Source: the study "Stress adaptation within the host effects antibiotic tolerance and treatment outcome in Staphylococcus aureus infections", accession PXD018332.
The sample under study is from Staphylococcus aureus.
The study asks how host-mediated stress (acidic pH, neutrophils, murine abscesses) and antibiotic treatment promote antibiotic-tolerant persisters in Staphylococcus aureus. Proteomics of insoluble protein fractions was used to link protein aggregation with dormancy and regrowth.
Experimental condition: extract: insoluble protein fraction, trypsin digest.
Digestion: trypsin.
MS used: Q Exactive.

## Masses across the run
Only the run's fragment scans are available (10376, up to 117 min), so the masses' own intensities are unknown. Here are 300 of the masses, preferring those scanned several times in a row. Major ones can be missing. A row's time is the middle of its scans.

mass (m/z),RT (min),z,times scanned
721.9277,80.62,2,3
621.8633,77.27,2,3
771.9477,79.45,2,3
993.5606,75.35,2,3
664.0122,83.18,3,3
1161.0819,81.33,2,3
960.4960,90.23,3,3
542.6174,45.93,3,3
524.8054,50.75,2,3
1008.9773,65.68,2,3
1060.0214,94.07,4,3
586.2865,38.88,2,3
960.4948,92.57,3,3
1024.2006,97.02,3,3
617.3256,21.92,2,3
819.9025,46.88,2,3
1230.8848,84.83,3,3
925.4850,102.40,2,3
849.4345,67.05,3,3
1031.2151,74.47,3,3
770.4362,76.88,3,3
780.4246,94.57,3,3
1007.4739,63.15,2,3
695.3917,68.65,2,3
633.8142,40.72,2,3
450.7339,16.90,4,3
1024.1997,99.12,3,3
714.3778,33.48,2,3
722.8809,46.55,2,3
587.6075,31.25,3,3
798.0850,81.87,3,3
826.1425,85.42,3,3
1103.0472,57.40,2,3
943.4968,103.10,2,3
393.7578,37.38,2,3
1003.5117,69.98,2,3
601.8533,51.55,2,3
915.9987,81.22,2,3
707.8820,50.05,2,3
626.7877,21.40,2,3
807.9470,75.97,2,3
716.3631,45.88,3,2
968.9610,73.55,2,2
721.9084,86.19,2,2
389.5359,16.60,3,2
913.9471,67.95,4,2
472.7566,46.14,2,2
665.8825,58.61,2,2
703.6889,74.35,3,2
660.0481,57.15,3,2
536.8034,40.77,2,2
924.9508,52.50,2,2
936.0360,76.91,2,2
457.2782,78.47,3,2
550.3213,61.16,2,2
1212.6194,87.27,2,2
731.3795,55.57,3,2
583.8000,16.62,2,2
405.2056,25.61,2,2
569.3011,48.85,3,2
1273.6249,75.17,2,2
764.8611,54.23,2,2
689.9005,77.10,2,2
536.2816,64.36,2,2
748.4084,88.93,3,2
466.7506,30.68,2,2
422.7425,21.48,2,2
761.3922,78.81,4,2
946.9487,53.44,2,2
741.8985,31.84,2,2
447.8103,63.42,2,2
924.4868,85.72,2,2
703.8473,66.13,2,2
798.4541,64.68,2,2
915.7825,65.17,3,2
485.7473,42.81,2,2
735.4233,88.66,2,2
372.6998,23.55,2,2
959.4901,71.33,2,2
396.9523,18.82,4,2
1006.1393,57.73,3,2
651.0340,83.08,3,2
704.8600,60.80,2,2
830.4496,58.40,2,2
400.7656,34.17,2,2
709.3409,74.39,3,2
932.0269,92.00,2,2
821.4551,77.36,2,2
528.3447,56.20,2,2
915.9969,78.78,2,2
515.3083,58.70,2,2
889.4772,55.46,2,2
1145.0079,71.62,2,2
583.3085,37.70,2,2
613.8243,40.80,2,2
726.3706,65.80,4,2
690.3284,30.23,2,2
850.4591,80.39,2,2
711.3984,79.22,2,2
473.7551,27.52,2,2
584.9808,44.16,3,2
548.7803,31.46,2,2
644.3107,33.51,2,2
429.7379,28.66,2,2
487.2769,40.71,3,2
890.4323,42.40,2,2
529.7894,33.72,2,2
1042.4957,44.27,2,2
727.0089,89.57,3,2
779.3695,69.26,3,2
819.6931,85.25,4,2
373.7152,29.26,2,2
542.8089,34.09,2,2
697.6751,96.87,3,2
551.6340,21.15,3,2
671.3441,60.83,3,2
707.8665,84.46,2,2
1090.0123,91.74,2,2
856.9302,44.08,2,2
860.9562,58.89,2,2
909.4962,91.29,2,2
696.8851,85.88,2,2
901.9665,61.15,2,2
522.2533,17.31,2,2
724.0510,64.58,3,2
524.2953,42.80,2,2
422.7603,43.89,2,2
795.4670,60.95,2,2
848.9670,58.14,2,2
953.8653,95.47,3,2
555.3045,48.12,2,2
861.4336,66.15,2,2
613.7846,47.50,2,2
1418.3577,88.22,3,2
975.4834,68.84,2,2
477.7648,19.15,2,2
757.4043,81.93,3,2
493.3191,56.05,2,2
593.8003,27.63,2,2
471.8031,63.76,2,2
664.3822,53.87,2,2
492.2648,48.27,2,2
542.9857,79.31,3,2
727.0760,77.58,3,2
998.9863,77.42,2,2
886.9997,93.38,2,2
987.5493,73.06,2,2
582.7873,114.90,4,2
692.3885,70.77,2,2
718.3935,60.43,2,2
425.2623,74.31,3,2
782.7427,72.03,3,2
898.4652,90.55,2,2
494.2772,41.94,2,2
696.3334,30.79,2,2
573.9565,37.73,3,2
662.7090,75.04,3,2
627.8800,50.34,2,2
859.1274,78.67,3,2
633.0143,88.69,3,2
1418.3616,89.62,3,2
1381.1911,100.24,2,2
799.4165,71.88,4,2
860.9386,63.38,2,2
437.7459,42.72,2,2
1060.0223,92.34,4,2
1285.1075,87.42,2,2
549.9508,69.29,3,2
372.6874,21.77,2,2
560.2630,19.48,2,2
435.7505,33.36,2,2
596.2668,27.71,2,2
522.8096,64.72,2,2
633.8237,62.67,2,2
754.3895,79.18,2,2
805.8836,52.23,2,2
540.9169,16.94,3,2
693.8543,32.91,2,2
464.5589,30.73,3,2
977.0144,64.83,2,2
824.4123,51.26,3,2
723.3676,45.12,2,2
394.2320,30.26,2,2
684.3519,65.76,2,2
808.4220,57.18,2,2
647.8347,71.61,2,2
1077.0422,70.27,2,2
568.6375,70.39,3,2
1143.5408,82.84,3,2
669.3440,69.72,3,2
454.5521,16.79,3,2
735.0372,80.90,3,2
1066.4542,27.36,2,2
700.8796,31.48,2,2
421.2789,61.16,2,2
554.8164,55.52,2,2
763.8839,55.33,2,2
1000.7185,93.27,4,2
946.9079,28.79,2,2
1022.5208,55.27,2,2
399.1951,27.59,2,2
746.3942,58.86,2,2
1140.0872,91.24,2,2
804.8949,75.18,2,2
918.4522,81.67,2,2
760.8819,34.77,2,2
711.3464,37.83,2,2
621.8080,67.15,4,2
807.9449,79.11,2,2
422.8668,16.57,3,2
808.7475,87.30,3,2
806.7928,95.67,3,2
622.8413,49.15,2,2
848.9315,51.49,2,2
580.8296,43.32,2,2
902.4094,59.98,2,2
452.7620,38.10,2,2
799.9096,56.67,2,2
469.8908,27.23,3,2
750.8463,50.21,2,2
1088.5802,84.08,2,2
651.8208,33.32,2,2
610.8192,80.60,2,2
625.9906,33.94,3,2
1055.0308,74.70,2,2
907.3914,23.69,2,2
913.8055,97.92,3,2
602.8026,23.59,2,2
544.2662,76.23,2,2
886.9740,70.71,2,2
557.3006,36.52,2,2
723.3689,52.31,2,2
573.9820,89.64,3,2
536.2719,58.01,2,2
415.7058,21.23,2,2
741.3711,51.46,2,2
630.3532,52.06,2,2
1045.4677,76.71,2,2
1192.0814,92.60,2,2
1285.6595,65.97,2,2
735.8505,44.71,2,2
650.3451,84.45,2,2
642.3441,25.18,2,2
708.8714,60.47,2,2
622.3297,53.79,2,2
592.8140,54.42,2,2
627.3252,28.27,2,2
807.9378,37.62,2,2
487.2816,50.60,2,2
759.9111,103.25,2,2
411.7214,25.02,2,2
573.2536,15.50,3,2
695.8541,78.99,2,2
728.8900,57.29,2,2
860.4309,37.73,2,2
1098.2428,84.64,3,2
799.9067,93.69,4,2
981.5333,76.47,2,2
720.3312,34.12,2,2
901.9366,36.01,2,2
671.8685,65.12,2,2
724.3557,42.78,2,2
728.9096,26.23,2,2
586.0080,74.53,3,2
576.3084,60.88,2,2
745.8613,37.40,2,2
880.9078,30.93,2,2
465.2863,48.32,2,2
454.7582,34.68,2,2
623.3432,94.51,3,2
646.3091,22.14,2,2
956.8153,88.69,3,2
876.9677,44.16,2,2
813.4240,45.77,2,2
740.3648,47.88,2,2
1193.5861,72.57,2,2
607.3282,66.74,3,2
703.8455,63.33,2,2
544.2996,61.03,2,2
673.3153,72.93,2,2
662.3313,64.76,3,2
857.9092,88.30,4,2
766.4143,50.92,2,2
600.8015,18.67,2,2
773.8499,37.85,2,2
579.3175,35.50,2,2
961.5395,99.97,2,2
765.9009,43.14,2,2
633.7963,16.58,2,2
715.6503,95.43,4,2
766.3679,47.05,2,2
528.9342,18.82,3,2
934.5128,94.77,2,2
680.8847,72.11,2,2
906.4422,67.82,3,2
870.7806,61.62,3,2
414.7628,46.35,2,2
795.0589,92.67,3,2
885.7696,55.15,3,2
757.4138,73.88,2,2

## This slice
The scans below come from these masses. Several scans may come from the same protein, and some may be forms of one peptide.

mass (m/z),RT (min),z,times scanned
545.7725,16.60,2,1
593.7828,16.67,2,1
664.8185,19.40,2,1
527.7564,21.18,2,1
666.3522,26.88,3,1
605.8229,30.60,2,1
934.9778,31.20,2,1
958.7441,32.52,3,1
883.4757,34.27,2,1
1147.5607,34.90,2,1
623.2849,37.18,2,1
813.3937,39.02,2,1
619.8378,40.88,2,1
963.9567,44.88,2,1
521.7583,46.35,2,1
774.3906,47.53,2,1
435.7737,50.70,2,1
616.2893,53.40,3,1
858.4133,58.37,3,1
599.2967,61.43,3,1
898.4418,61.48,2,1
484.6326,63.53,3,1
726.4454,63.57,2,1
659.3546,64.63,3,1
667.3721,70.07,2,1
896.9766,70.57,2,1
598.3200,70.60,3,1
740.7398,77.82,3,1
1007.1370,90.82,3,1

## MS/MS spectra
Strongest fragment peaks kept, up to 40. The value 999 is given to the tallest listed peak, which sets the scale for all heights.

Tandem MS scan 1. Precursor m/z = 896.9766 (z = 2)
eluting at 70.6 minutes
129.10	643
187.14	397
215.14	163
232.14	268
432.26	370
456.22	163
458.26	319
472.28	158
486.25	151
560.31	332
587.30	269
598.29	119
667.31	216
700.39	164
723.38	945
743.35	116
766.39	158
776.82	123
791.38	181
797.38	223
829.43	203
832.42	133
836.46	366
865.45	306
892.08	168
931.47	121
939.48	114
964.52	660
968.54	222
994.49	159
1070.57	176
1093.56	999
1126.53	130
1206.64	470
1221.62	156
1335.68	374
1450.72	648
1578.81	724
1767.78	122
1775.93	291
Suggested sequence: TLKDELEQIYQTVGR
Probability correct: 99%
Source protein: Phosphoglucomutase (pgcA, Q99RE2)
Annotation: 187.14 a2, 215.14 b2, 232.14 y2, 432.26 y4, 458.26 b4, 486.25 LKDE internal, 560.31 y5, 587.30 b5, 700.39 b6, 723.38 y6, 829.43 b7, 836.46 y7, 939.48 b8-18, 964.52 y8, 1070.57 b9, 1093.56 y9, 1206.64 y10, 1335.68 y11, 1450.72 y12, 1578.81 y13

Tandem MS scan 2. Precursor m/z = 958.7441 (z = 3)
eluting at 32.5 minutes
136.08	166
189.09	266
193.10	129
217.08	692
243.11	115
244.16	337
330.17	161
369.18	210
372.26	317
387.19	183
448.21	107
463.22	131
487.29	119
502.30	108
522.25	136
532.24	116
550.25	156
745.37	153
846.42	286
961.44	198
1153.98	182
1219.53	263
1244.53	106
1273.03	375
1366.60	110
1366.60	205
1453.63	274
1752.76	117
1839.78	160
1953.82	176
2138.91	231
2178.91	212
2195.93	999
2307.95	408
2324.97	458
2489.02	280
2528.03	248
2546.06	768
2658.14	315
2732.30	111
Suggested sequence: SELGYEGGQNSGNQSFEEDTEEDKPK
Probability correct: 99%
Source protein: Fibronectin-binding protein A (truB_1, A0A0E7R7D1)
Annotation: 136.08 Y immonium, 189.09 a2, 217.08 b2, 243.11 QN internal, 244.16 y2, 330.17 b3, 369.18 b4-18, 372.26 y3, 387.19 b4, 463.22 ELGY internal, 487.29 y4, 522.25 a5, 532.24 b5-18, 550.25 b5, 745.37 y6, 846.42 y7, 961.44 y8, 1153.98 y21-18^2+, 1219.53 y10, 1244.53 y22^2+, 1273.03 y23^2+, 1366.60 y11, 1453.63 y12, 1752.76 y15, 1839.78 y16, 1953.82 y17, 2138.91 y19, 2178.91 y20-17, 2195.93 y20, 2307.95 y21-17, 2324.97 y21, 2528.03 y23-17, 2658.14 y24

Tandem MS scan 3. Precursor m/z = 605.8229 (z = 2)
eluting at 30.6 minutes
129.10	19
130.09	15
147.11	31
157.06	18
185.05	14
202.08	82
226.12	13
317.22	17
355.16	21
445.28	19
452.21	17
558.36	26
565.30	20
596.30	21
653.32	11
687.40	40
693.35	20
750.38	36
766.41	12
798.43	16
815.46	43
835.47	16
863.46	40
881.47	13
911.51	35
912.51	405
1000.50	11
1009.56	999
Suggested sequence: SNPPQEIQGLK
Probability correct: 99%
Source protein: Phosphoglucomutase (pgcA, Q99RE2)
Annotation: 129.10 y1-18, 130.09 y1-17, 147.11 y1, 185.05 b2-17, 202.08 b2, 226.12 PQ internal, 317.22 y3, 355.16 PQE internal, 445.28 y4, 452.21 PPQE internal, 558.36 y5, 565.30 PPQEI internal, 596.30 PQEIQ internal, 653.32 PQEIQG internal, 687.40 y6, 693.35 PPQEIQ internal, 798.43 y7-17, 815.46 y7, 912.51 y8, 1009.56 y9

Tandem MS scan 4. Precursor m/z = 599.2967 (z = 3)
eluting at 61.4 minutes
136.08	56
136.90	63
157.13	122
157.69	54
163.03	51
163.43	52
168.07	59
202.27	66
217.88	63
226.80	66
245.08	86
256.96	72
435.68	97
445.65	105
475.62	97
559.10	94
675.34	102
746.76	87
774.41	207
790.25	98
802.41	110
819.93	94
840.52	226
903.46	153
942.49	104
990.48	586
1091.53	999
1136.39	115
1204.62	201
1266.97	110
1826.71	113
Suggested sequence: AIEDYLTSEVYHLDK
Probability correct: 90%
Source protein: Phosphoglucomutase (pgcA, Q99RE2)
Annotation: 136.08 Y immonium, 157.13 a2, 245.08 ED internal, 675.34 y5, 774.41 y6, 903.46 y7, 990.48 y8, 1091.53 y9, 1204.62 y10

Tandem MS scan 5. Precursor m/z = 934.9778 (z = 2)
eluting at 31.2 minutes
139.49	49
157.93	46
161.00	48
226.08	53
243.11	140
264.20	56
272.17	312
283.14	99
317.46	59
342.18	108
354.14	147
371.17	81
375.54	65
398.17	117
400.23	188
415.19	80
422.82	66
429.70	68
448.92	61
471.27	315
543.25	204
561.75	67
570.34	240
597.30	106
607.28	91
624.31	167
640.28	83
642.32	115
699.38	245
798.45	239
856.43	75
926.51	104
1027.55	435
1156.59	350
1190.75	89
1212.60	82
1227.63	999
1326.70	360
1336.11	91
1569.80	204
Suggested sequence: ATQNQVAETQVEVAQPR
Probability correct: 99%
Source protein: Fibronectin-binding protein A (truB_1, A0A0E7R7D1)
Annotation: 243.11 QN internal, 272.17 y2, 283.14 b3-18, 342.18 NQV internal, 371.17 QNQ internal, 398.17 b4-17, 400.23 y3, 415.19 b4, 471.27 y4, 543.25 b5, 570.34 y5, 624.31 b6-18, 642.32 b6, 699.38 y6, 798.45 y7, 926.51 y8, 1027.55 y9, 1156.59 y10, 1227.63 y11, 1326.70 y12

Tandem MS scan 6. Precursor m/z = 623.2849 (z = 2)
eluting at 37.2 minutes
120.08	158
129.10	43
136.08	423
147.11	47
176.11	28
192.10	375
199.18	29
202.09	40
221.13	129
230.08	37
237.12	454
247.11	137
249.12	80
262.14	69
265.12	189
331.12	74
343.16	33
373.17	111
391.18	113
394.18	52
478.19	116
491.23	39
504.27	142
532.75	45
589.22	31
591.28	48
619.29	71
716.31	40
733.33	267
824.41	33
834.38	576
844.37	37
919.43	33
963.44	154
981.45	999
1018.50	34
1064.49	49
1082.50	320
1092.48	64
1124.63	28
Suggested sequence: YTFTNDIEDK
Probability correct: 99%
Source protein: Fibronectin-binding protein A (truB_1, A0A0E7R7D1)
Annotation: 120.08 F immonium, 129.10 y1-18, 136.08 Y immonium, 147.11 y1, 221.13 TF-28 internal, 237.12 a2, 247.11 b2-18, 249.12 TF internal, 262.14 y2, 265.12 b2, 331.12 TND internal, 343.16 NDI internal, 373.17 y3-18, 391.18 y3, 394.18 b3-18, 478.19 FTND internal, 491.23 y8^2+, 504.27 y4, 532.75 y9-18^2+, 619.29 y5, 716.31 y6-17, 733.33 y6, 834.38 y7, 963.44 y8-18, 981.45 y8, 1064.49 y9-18, 1082.50 y9

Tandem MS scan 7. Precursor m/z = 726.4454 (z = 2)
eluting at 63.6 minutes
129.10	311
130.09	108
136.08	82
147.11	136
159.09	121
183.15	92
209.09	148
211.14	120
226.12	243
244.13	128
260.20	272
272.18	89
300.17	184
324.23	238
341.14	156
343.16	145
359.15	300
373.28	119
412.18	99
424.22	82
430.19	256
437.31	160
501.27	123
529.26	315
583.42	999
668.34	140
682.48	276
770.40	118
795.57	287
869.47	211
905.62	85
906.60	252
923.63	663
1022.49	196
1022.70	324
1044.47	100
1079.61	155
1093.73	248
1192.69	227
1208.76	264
Suggested sequence: DKDAVQIVPLIIK
Probability correct: 99%
Source protein: Phosphoglucomutase (pgcA, Q99RE2)
Annotation: 129.10 y1-18, 130.09 y1-17, 147.11 y1, 183.15 PL-28 internal, 211.14 PL internal, 226.12 b2-18, 244.13 b2, 260.20 y2, 324.23 PLI internal, 341.14 b3-18, 359.15 b3, 373.28 y3, 412.18 b4-18, 430.19 b4, 437.31 PLII internal, 501.27 a5, 529.26 b5, 583.42 y5, 682.48 y6, 770.40 b7, 795.57 y7, 869.47 b8, 906.60 y8-17, 923.63 y8, 1022.70 y9, 1079.61 b10, 1093.73 y10, 1192.69 b11, 1208.76 y11

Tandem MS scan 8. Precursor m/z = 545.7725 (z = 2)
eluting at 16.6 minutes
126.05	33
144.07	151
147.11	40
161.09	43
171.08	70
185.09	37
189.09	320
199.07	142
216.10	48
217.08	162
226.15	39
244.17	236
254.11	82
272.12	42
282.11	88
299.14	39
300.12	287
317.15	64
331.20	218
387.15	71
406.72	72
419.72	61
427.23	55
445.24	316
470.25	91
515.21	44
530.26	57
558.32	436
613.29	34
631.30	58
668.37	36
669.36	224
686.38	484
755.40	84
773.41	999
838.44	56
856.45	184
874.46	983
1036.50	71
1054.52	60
Suggested sequence: DTTSQINSPK
Probability correct: 99%
Source protein: a variant or close relative of Phosphoglucomutase (pgcA, Q99RE2)
Annotation: 147.11 y1, 185.09 SP internal, 189.09 a2, 199.07 b2-18, 216.10 SQ internal, 217.08 b2, 226.15 y2-18, 244.17 y2, 299.14 NSP internal, 300.12 b3-18, 317.15 TSQ internal, 331.20 y3, 387.15 b4-18, 427.23 y4-18, 445.24 y4, 515.21 b5-18, 558.32 y5, 668.37 y6-18, 669.36 y6-17, 686.38 y6, 755.40 y7-18, 773.41 y7, 856.45 y8-18, 874.46 y8

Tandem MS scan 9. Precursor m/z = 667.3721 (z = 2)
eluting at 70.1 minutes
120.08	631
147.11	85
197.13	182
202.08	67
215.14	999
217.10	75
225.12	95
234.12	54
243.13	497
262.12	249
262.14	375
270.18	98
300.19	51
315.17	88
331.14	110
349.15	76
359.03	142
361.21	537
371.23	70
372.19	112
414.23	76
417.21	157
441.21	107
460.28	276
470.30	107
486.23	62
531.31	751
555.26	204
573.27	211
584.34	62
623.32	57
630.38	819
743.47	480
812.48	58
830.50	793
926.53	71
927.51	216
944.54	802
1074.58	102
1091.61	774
Suggested sequence: ELFNSLVAVVDK
Probability correct: 99%
Source protein: Nucleotide-binding protein SAV0765 (SAV0765, P67108)
Annotation: 120.08 F immonium, 147.11 y1, 202.08 NS internal, 215.14 a2, 225.12 b2-18, 234.12 FN-28 internal, 243.13 b2, 262.12 FN internal, 262.14 y2, 270.18 VAV internal, 300.19 SLV internal, 315.17 NSL internal, 331.14 FNS-18 internal, 349.15 FNS internal, 361.21 y3, 371.23 SLVA internal, 372.19 b3-18, 414.23 NSLV internal, 460.28 y4, 486.23 b4-18, 531.31 y5, 573.27 b5-18, 630.38 y6, 743.47 y7, 812.48 y8-18, 830.50 y8, 926.53 y9-18, 927.51 y9-17, 944.54 y9, 1074.58 y10-17, 1091.61 y10

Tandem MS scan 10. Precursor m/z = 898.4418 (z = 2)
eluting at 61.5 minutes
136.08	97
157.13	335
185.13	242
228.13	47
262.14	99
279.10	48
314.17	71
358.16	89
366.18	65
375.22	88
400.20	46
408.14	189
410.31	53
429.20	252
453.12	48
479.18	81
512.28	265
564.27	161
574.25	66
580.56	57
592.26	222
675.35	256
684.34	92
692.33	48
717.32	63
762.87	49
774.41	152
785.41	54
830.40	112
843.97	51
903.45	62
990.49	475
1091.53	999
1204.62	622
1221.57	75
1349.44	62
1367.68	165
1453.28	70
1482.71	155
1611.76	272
The same neutral mass as scan 4, in a different charge state and at about the same time. Shared peaks include scan 4's y5, y6, y7, y8, y9 and y10.
Suggested sequence: AIEDYLTSEVYHLDK
Probability correct: 99%
Source protein: Phosphoglucomutase (pgcA, Q99RE2)
Annotation: 136.08 Y immonium, 157.13 a2, 185.13 b2, 262.14 y2, 279.10 DY internal, 314.17 b3, 358.16 IED internal, 366.18 HLD internal, 375.22 y3, 400.20 VYH internal, 408.14 EDY internal, 429.20 b4, 512.28 y4, 564.27 a5, 574.25 b5-18, 592.26 b5, 675.35 y5, 684.34 y11^2+, 774.41 y6, 903.45 y7, 990.49 y8, 1091.53 y9, 1204.62 y10, 1367.68 y11, 1482.71 y12, 1611.76 y13

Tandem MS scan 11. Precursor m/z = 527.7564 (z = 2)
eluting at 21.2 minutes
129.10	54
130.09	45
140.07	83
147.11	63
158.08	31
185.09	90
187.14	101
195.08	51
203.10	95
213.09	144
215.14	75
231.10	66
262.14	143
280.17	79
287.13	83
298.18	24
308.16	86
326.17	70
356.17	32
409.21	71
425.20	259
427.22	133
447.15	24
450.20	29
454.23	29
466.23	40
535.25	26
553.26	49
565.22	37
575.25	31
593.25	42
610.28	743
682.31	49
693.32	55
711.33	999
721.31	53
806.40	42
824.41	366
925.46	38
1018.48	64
Suggested sequence: ETLTGQYDK
Probability correct: 99%
Source protein: Fibronectin-binding protein A (truB_1, A0A0E7R7D1)
Annotation: 129.10 y1-18, 130.09 y1-17, 147.11 y1, 187.14 TL-28 internal, 203.10 a2, 213.09 b2-18, 215.14 TL internal, 231.10 b2, 262.14 y2, 287.13 TGQ internal, 326.17 b3-18, 356.17 y6^2+, 425.20 y3, 427.22 b4-18, 450.20 TGQY internal, 454.23 y8-18^2+, 535.25 y4-18, 553.26 y4, 593.25 y5-17, 610.28 y5, 693.32 y6-18, 711.33 y6, 806.40 y7-18, 824.41 y7, 925.46 y8

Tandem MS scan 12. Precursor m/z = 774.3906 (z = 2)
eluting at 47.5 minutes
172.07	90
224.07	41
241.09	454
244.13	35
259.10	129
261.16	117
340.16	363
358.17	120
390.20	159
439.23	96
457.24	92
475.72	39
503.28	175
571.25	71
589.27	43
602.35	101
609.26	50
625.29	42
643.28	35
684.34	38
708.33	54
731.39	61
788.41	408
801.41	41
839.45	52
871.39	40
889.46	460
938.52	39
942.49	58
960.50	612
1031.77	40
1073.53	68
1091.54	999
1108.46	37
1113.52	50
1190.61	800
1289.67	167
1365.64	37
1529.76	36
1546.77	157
Suggested sequence: NGSVVMATGEVLEGGK
Probability correct: 99%
Source protein: Fibronectin-binding protein A (truB_1, A0A0E7R7D1)
Annotation: 172.07 b2, 241.09 b3-18, 244.13 y3-17, 259.10 b3, 261.16 y3, 340.16 b4-18, 358.17 b4, 390.20 y4, 439.23 b5-18, 457.24 b5, 503.28 y5, 571.25 b6-17, 602.35 y6, 731.39 y7, 788.41 y8, 889.46 y9, 942.49 y10-18, 960.50 y10, 1073.53 y11-18, 1091.54 y11, 1190.61 y12, 1289.67 y13

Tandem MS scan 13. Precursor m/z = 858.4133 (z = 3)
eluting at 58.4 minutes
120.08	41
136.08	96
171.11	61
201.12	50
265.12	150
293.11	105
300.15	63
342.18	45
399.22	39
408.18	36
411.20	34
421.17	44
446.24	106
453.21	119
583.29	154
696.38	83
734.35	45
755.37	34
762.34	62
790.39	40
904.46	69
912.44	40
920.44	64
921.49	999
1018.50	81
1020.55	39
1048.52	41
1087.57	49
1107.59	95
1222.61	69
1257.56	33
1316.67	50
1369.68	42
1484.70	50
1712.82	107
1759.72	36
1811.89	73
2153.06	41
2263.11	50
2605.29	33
Suggested sequence: YEQGGNIVDIDFDSVPQIHGQNK
Probability correct: 99%
Source protein: Fibronectin-binding protein A (truB_1, A0A0E7R7D1)
Annotation: 120.08 F immonium, 136.08 Y immonium, 265.12 a2, 293.11 b2, 342.18 GGNI internal, 421.17 b3, 446.24 y4, 583.29 y5, 696.38 y6, 734.35 y13-17^2+, 762.34 b7, 790.39 y14-18^2+, 904.46 y8-17, 921.49 y8, 1020.55 y9, 1048.52 y19^2+, 1107.59 y10, 1222.61 y11, 1369.68 y12, 1484.70 y13, 1712.82 y15, 1811.89 y16, 2153.06 y20, 2263.11 y21-18

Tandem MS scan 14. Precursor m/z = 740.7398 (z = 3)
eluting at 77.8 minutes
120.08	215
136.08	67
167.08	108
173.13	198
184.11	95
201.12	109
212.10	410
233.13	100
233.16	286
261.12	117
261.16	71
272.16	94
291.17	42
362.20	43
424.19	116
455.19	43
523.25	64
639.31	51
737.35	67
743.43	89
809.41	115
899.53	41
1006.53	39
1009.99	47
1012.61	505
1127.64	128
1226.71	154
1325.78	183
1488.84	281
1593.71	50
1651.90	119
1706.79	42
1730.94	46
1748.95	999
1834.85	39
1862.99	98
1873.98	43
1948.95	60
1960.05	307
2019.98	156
Suggested sequence: FLPNPYYVVDLRPLTGLDK
Probability correct: 99%
Source protein: Nucleotide-binding protein SAV0765 (SAV0765, P67108)
Annotation: 120.08 F immonium, 136.08 Y immonium, 184.11 PN-28 internal, 212.10 PN internal, 233.13 PY-28 internal, 233.16 a2, 261.12 PY internal, 261.16 b2, 272.16 LTG internal, 424.19 PYY internal, 523.25 PYYV internal, 737.35 PYYVVD internal, 743.43 y7, 899.53 y8, 1012.61 y9, 1127.64 y10, 1226.71 y11, 1325.78 y12, 1488.84 y13, 1651.90 y14, 1730.94 y15-18, 1748.95 y15, 1862.99 y16, 1960.05 y17

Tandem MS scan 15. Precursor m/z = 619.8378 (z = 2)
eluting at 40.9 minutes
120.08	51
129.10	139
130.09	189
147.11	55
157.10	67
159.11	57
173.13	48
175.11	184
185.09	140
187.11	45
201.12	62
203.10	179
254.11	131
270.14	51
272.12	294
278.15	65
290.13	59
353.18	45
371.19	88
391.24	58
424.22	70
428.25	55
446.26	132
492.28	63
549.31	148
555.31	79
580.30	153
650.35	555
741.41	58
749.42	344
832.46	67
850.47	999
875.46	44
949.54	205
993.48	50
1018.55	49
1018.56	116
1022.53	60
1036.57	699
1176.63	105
Suggested sequence: TTSVTVTGTLMK
Probability correct: 99%
Source protein: Fibronectin-binding protein A (truB_1, A0A0E7R7D1)
Annotation: 129.10 y1-18, 130.09 y1-17, 147.11 y1, 159.11 SV-28 internal, 173.13 VT-28 internal, 175.11 a2, 185.09 b2-18, 187.11 SV internal, 201.12 VT internal, 203.10 b2, 272.12 b3-18, 278.15 y2, 290.13 b3, 371.19 b4-18, 391.24 y3, 492.28 y4, 549.31 y5, 650.35 y6, 749.42 y7, 832.46 y8-18, 850.47 y8, 949.54 y9, 1018.56 y10-18, 1036.57 y10

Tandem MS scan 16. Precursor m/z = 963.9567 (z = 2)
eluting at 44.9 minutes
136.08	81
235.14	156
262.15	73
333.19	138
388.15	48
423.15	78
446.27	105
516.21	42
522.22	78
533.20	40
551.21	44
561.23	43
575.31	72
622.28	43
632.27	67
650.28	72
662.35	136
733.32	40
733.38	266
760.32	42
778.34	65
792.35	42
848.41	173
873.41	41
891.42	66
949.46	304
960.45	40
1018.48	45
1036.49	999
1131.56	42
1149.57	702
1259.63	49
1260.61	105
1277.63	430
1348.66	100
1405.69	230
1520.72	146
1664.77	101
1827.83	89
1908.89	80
Suggested sequence: VYGSDGAQLSTDASELASR
Probability correct: 99%
Source protein: Phosphoglucomutase (pgcA, Q99RE2)
Annotation: 136.08 Y immonium, 235.14 a2, 262.15 y2, 333.19 y3, 423.15 YGSD internal, 446.27 y4, 522.22 b5, 561.23 b6-18, 575.31 y5, 622.28 a7, 632.27 b7-18, 650.28 b7, 662.35 y6, 733.38 y7, 760.32 b8-18, 778.34 b8, 848.41 y8, 873.41 b9-18, 891.42 b9, 949.46 y9, 960.45 b10-18, 1018.48 y10-18, 1036.49 y10, 1131.56 y11-18, 1149.57 y11, 1259.63 y12-18, 1260.61 y12-17, 1277.63 y12, 1348.66 y13, 1405.69 y14, 1520.72 y15, 1664.77 y17, 1827.83 y18

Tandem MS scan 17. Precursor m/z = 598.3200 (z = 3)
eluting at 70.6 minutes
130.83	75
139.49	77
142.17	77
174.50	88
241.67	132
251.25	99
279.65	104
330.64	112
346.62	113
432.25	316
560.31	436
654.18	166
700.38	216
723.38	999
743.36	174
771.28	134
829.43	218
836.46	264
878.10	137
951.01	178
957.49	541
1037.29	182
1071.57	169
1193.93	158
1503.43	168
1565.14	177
Same neutral mass as scan 1, in a different charge state and at about the same time. Recurring here: scan 1's b6, b7, y4, y5, y6 and y7.
Suggested sequence: TLKDELEQIYQTVGR
Probability correct: 90%
Source protein: Phosphoglucomutase (pgcA, Q99RE2)
Annotation: 432.25 y4, 560.31 y5, 700.38 b6, 723.38 y6, 829.43 b7, 836.46 y7, 957.49 b8

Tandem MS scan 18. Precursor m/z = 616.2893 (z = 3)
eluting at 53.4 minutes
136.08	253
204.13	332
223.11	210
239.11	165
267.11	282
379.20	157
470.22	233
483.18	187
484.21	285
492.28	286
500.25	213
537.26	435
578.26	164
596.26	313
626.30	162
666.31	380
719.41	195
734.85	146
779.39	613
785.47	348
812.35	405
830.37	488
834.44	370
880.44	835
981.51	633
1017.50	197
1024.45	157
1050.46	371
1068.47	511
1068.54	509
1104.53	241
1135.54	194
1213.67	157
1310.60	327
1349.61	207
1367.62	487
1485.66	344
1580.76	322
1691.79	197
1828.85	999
Suggested sequence: HEDTLFSHTLEGFEGK
Probability correct: 99%
Source protein: a variant or close relative of Phosphoglucomutase (pgcA, Q99RE2)
Annotation: 204.13 y2, 239.11 a2, 267.11 b2, 483.18 b4, 484.21 b8^2+, 500.25 y9-18^2+, 537.26 y5, 578.26 b5-18, 596.26 b5, 626.30 y11^2+, 666.31 y6, 779.39 y7, 812.35 b7-18, 830.37 b7, 880.44 y8, 1017.50 y9, 1050.46 b9-18, 1068.47 b9, 1104.53 y10, 1310.60 b11, 1349.61 b12-18, 1367.62 b12, 1580.76 y14, 1691.79 y15-18

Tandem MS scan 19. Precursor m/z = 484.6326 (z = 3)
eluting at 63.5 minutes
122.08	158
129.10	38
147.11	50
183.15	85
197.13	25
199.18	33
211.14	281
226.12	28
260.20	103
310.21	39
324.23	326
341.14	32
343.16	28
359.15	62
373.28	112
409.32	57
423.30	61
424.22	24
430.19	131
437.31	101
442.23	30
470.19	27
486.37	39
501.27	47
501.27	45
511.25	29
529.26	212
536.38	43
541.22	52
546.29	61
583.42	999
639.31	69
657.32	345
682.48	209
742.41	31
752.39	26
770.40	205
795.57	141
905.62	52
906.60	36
The same neutral mass as scan 7, at another charge and at about the same time. The peaks in common include scan 7's b5, b7, y1, y2, y3, y5, y6 and y7.
Suggested sequence: DKDAVQIVPLIIK
Probability correct: 99%
Source protein: Phosphoglucomutase (pgcA, Q99RE2)
Annotation: 129.10 y1-18, 147.11 y1, 183.15 PL-28 internal, 197.13 VP internal, 211.14 PL internal, 226.12 b2-18, 260.20 y2, 310.21 IVP internal, 324.23 PLI internal, 341.14 b3-18, 359.15 b3, 373.28 y3, 423.30 IVPL internal, 430.19 b4, 437.31 PLII internal, 486.37 y4, 501.27 a5, 511.25 b5-18, 529.26 b5, 583.42 y5, 639.31 b6-18, 657.32 b6, 682.48 y6, 742.41 a7, 752.39 b7-18, 770.40 b7, 795.57 y7, 906.60 y8-17

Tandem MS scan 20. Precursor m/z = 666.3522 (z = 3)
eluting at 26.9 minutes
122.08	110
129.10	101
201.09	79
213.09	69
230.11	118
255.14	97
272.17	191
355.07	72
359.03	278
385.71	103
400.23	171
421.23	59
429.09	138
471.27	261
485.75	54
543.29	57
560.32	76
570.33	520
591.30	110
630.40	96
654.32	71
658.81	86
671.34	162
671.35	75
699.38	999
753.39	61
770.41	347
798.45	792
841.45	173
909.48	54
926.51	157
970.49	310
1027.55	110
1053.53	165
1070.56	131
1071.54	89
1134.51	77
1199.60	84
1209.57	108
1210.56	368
Compared with scan 5, this peptide measures about 128.09 Da heavier. The peaks in common include scan 5's y2, y3, y4, y5, y6, y7, y8 and y9. Moved by the same mass: scan 5's b4 to 543.29 (b5 here), b5 to 671.35 (b6 here), b6 to 770.41 (b7 here).
Suggested sequence: KATQNQVAETQVEVAQPR
Probability correct: 99%
Source protein: Fibronectin-binding protein A (truB_1, A0A0E7R7D1)
Annotation: 201.09 AE internal, 230.11 TQ internal, 255.14 y2-17, 272.17 y2, 385.71 b7^2+, 400.23 y3, 421.23 b8^2+, 471.27 y4, 485.75 b9^2+, 543.29 b5, 570.33 y5, 591.30 b11-18^2+, 654.32 b6-17, 671.35 b6, 699.38 y6, 753.39 b7-17, 770.41 b7, 798.45 y7, 841.45 b8, 909.48 y8-17, 926.51 y8, 970.49 b9, 1027.55 y9, 1053.53 b10-18, 1071.54 b10, 1199.60 b11

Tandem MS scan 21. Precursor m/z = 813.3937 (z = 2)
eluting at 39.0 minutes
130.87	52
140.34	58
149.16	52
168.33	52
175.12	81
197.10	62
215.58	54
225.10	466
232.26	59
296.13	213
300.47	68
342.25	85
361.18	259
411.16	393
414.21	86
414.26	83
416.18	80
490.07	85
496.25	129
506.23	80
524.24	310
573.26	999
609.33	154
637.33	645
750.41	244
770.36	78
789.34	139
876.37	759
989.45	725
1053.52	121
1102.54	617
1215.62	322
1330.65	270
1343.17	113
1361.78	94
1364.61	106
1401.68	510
Suggested sequence: SHADLLISTDPDADR
Probability correct: 99%
Source protein: Phosphoglucomutase (pgcA, Q99RE2)
Annotation: 175.12 y1, 197.10 a2, 225.10 b2, 296.13 b3, 361.18 y3, 411.16 b4, 496.25 a5, 506.23 b5-18, 524.24 b5, 573.26 y5, 609.33 a6, 637.33 b6, 750.41 b7, 789.34 y7, 876.37 y8, 989.45 y9, 1053.52 b10, 1102.54 y10, 1215.62 y11, 1330.65 y12, 1401.68 y13

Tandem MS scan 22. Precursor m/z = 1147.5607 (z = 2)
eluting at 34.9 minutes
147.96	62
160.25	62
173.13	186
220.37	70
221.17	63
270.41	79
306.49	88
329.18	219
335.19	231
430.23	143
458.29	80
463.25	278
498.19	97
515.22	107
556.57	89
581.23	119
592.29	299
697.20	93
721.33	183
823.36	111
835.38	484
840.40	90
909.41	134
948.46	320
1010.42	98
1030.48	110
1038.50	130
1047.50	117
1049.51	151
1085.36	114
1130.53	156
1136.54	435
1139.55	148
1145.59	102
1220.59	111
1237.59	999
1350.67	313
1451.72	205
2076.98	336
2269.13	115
Suggested sequence: TVQTNGNQTITSTLNEEQTSK
Probability correct: 99%
Source protein: Fibronectin-binding protein A (truB_1, A0A0E7R7D1)
Annotation: 173.13 a2, 329.18 b3, 335.19 y3, 430.23 b4, 463.25 y4, 592.29 y5, 721.33 y6, 835.38 y7, 948.46 y8, 1038.50 y19-18^2+, 1047.50 y19^2+, 1049.51 y9, 1136.54 y10, 1237.59 y11, 1350.67 y12, 1451.72 y13

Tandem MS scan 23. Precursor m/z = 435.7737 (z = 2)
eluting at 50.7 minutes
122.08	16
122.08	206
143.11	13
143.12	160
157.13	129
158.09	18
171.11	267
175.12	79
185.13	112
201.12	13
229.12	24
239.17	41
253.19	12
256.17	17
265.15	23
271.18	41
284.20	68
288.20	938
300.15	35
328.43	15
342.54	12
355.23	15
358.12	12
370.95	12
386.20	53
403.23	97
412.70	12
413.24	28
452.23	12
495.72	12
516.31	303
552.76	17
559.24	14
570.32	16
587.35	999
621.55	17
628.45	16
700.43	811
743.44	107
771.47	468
Suggested sequence: VAIAIDLR
Probability correct: 99%
Source protein: Nucleotide-binding protein SAV0765 (SAV0765, P67108)
Annotation: 143.12 a2, 157.13 AI-28 internal, 158.09 y1-17, 171.11 b2, 175.12 y1, 185.13 AI internal, 201.12 ID-28 internal, 229.12 ID internal, 256.17 AIA internal, 271.18 y2-17, 284.20 b3, 288.20 y2, 300.15 AID internal, 355.23 b4, 386.20 y3-17, 403.23 y3, 413.24 IAID internal, 516.31 y4, 570.32 y5-17, 587.35 y5, 700.43 y6, 771.47 y7

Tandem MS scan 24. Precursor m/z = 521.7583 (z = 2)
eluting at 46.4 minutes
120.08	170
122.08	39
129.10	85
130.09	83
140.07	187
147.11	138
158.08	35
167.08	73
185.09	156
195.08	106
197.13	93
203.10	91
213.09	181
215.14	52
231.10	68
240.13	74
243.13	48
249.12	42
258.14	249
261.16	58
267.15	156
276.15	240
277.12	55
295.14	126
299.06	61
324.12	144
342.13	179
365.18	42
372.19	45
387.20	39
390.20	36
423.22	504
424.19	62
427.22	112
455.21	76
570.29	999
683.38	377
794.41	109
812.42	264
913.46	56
Suggested sequence: ETEIFFEK
Probability correct: 99%
Source protein: Nucleotide-binding protein SAV0765 (SAV0765, P67108)
Annotation: 120.08 F immonium, 129.10 y1-18, 130.09 y1-17, 147.11 y1, 203.10 a2, 213.09 b2-18, 215.14 EI-28 internal, 231.10 b2, 243.13 EI internal, 249.12 FE-28 internal, 258.14 y2-18, 261.16 IF internal, 267.15 FF-28 internal, 276.15 y2, 277.12 FE internal, 295.14 FF internal, 342.13 b3-18, 372.19 EIF-18 internal, 390.20 EIF internal, 423.22 y3, 424.19 FFE internal, 455.21 b4-18, 570.29 y4, 683.38 y5, 794.41 y6-18, 812.42 y6, 913.46 y7

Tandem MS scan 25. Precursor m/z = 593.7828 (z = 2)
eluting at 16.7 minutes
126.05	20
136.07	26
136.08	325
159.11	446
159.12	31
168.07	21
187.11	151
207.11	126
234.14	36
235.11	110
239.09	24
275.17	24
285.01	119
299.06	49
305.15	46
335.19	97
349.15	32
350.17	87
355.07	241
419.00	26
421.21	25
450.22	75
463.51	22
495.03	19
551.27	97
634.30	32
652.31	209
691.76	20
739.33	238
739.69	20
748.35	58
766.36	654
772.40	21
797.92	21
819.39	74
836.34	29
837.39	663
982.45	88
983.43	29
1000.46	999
Suggested sequence: SVYANTTDTSK
Probability correct: 99%
Source protein: Fibronectin-binding protein A (truB_1, A0A0E7R7D1)
Annotation: 136.08 Y immonium, 159.11 a2, 187.11 b2, 207.11 YA-28 internal, 234.14 y2, 235.11 YA internal, 335.19 y3, 349.15 YAN internal, 350.17 b3, 421.21 b4, 450.22 y4, 551.27 y5, 634.30 y6-18, 652.31 y6, 748.35 y7-18, 766.36 y7, 819.39 y8-18, 837.39 y8, 982.45 y9-18, 983.43 y9-17, 1000.46 y9

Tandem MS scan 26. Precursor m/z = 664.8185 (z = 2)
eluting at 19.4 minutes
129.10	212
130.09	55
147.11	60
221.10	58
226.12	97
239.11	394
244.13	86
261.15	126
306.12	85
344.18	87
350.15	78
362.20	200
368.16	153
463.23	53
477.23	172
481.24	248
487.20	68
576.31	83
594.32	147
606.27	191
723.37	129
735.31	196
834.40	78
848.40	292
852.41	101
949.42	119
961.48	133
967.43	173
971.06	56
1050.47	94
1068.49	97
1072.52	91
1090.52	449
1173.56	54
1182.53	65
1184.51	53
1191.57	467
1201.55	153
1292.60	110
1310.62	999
Suggested sequence: HTEIIEEDTNK
Probability correct: 99%
Source protein: Fibronectin-binding protein A (truB_1, A0A0E7R7D1)
Annotation: 129.10 y1-18, 130.09 y1-17, 147.11 y1, 221.10 b2-18, 239.11 b2, 244.13 y2-17, 261.15 y2, 344.18 TEI internal, 350.15 b3-18, 362.20 y3, 368.16 b3, 463.23 b4-18, 477.23 y4, 481.24 b4, 487.20 IEED internal, 576.31 b5-18, 594.32 b5, 606.27 y5, 723.37 b6, 735.31 y6, 834.40 b7-18, 848.40 y7, 852.41 b7, 949.42 b8-18, 961.48 y8, 967.43 b8, 1050.47 b9-18, 1068.49 b9, 1072.52 y9-18, 1090.52 y9, 1173.56 y10-18, 1182.53 b10, 1191.57 y10

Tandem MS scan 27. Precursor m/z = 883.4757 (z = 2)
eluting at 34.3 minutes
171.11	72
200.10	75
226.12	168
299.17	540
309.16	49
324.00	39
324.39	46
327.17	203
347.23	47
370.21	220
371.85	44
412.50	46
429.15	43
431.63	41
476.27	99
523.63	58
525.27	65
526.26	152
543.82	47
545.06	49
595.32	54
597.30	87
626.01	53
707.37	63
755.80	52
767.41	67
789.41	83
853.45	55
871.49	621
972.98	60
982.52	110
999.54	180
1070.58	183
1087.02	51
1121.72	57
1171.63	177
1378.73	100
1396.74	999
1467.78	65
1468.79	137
Suggested sequence: AVQAPQTAQPANIETVK
Probability correct: 65%
Lower-ranked matches: AVQAPQTAQPANLETVK (confidence 35%)
Mass alone cannot separate the I and L versions.
Source protein: Fibronectin-binding protein A (truB_1, A0A0E7R7D1)
Annotation (top candidate): 171.11 b2, 200.10 QA internal, 226.12 PQ internal, 299.17 b3, 309.16 PQT-18 internal, 327.17 PQT internal, 347.23 y3, 370.21 b4, 476.27 y4, 525.27 PANIE internal, 526.26 PQTAQ internal, 595.32 b6, 767.41 b8, 789.41 y15-18^2+, 871.49 y8, 982.52 y9-17, 999.54 y9, 1070.58 y10, 1171.63 y11, 1378.73 y13-18, 1396.74 y13, 1467.78 y14

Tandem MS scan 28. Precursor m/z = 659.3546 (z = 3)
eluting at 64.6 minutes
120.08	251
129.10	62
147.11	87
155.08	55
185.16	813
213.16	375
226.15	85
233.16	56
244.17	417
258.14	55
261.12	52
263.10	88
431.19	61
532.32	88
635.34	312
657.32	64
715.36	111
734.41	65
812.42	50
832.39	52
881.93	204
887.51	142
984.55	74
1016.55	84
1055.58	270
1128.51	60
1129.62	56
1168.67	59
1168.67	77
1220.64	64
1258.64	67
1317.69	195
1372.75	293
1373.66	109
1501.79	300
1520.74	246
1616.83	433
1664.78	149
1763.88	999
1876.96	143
Suggested sequence: VLFDEGFIALRPSGTEPK
Probability correct: 99%
Source protein: Phosphoglucomutase (pgcA, Q99RE2)
Annotation: 120.08 F immonium, 129.10 y1-18, 147.11 y1, 185.16 a2, 213.16 b2, 226.15 y2-18, 244.17 y2, 263.10 FD internal, 715.36 y7, 984.55 y9, 1055.58 y10, 1168.67 y11, 1372.75 y13, 1501.79 y14, 1616.83 y15, 1763.88 y16, 1876.96 y17

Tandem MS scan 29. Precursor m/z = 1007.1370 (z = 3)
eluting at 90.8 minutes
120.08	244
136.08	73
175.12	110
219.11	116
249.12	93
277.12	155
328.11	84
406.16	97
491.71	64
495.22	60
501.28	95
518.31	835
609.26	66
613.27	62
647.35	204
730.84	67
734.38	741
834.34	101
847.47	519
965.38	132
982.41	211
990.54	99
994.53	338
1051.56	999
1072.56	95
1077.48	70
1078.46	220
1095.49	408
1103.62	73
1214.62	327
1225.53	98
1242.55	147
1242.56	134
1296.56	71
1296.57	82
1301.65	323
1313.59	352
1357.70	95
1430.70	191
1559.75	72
Suggested sequence: QLDDHQNMIFAFEESYGFLSEPFVR
Probability correct: 99%
Source protein: Phosphoglucomutase (pgcA, Q99RE2)
Annotation: 120.08 F immonium, 136.08 Y immonium, 175.12 y1, 219.11 FA internal, 249.12 FE-28 internal, 277.12 FE internal, 406.16 FEE internal, 491.71 b8^2+, 495.22 FAFE internal, 501.28 y4-17, 518.31 y4, 609.26 b5, 613.27 b10-17^2+, 647.35 y5, 730.84 b12^2+, 734.38 y6, 834.34 b7-17, 847.47 y7, 965.38 b8-17, 982.41 b8, 994.53 y8, 1051.56 y9, 1077.48 b9-18, 1078.46 b9-17, 1095.49 b9, 1214.62 y10, 1225.53 b10-17, 1242.55 b21-18^2+, 1242.56 b10, 1296.57 b11-17, 1301.65 y11, 1313.59 b11, 1430.70 y12, 1559.75 y13

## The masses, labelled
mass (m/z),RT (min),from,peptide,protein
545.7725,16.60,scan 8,DTTSQINSPK,a variant or close relative of pgcA
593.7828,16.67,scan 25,SVYANTTDTSK,Fibronectin-binding protein A (A0A0E7R7D1)
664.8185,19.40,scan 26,HTEIIEEDTNK,Fibronectin-binding protein A (A0A0E7R7D1)
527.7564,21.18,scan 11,ETLTGQYDK,Fibronectin-binding protein A (A0A0E7R7D1)
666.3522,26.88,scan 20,KATQNQVAETQVEVAQPR,Fibronectin-binding protein A (A0A0E7R7D1)
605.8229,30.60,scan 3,SNPPQEIQGLK,pgcA
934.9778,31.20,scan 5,ATQNQVAETQVEVAQPR,Fibronectin-binding protein A (A0A0E7R7D1)
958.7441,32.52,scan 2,SELGYEGGQNSGNQSFEEDTEEDKPK,Fibronectin-binding protein A (A0A0E7R7D1)
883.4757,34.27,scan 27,AVQAPQTAQPANIETVK (I or L uncertain),Fibronectin-binding protein A (A0A0E7R7D1)
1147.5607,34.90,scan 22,TVQTNGNQTITSTLNEEQTSK,Fibronectin-binding protein A (A0A0E7R7D1)
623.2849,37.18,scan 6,YTFTNDIEDK,Fibronectin-binding protein A (A0A0E7R7D1)
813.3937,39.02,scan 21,SHADLLISTDPDADR,pgcA
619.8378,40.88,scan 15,TTSVTVTGTLMK,Fibronectin-binding protein A (A0A0E7R7D1)
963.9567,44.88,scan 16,VYGSDGAQLSTDASELASR,pgcA
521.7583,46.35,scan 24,ETEIFFEK,SAV0765
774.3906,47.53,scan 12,NGSVVMATGEVLEGGK,Fibronectin-binding protein A (A0A0E7R7D1)
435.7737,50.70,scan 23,VAIAIDLR,SAV0765
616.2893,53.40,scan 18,HEDTLFSHTLEGFEGK,a variant or close relative of pgcA
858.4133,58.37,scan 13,YEQGGNIVDIDFDSVPQIHGQNK,Fibronectin-binding protein A (A0A0E7R7D1)
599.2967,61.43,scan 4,AIEDYLTSEVYHLDK,pgcA
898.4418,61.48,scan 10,AIEDYLTSEVYHLDK,pgcA
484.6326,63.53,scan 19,DKDAVQIVPLIIK,pgcA
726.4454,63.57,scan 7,DKDAVQIVPLIIK,pgcA
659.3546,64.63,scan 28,VLFDEGFIALRPSGTEPK,pgcA
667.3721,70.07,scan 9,ELFNSLVAVVDK,SAV0765
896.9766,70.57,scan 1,TLKDELEQIYQTVGR,pgcA
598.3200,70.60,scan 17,TLKDELEQIYQTVGR,pgcA
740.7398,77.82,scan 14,FLPNPYYVVDLRPLTGLDK,SAV0765
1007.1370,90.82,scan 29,QLDDHQNMIFAFEESYGFLSEPFVR,pgcA

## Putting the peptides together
- Scans 1, 3, 4, 7, 8, 10, 16, 17, 18, 19, 21, 28 and 29: 10 peptides of Phosphoglucomutase (pgcA, Q99RE2) or of its close relatives.
- Scans 2, 5, 6, 11, 12, 13, 15, 20, 22, 25, 26 and 27: 12 peptides of Fibronectin-binding protein A (truB_1, A0A0E7R7D1). These scans cover residues 98-114, 148-165, 267-282, 285-294, 311-331, 375-386, 412-422, 529-537, 738-786 and 825-835 of its 1018 residues.
- Scans 9, 14, 23 and 24: 4 peptides of Nucleotide-binding protein SAV0765 (SAV0765, P67108). These scans cover residues 64-71, 74-85, 200-218 and 229-236 of its 303 residues.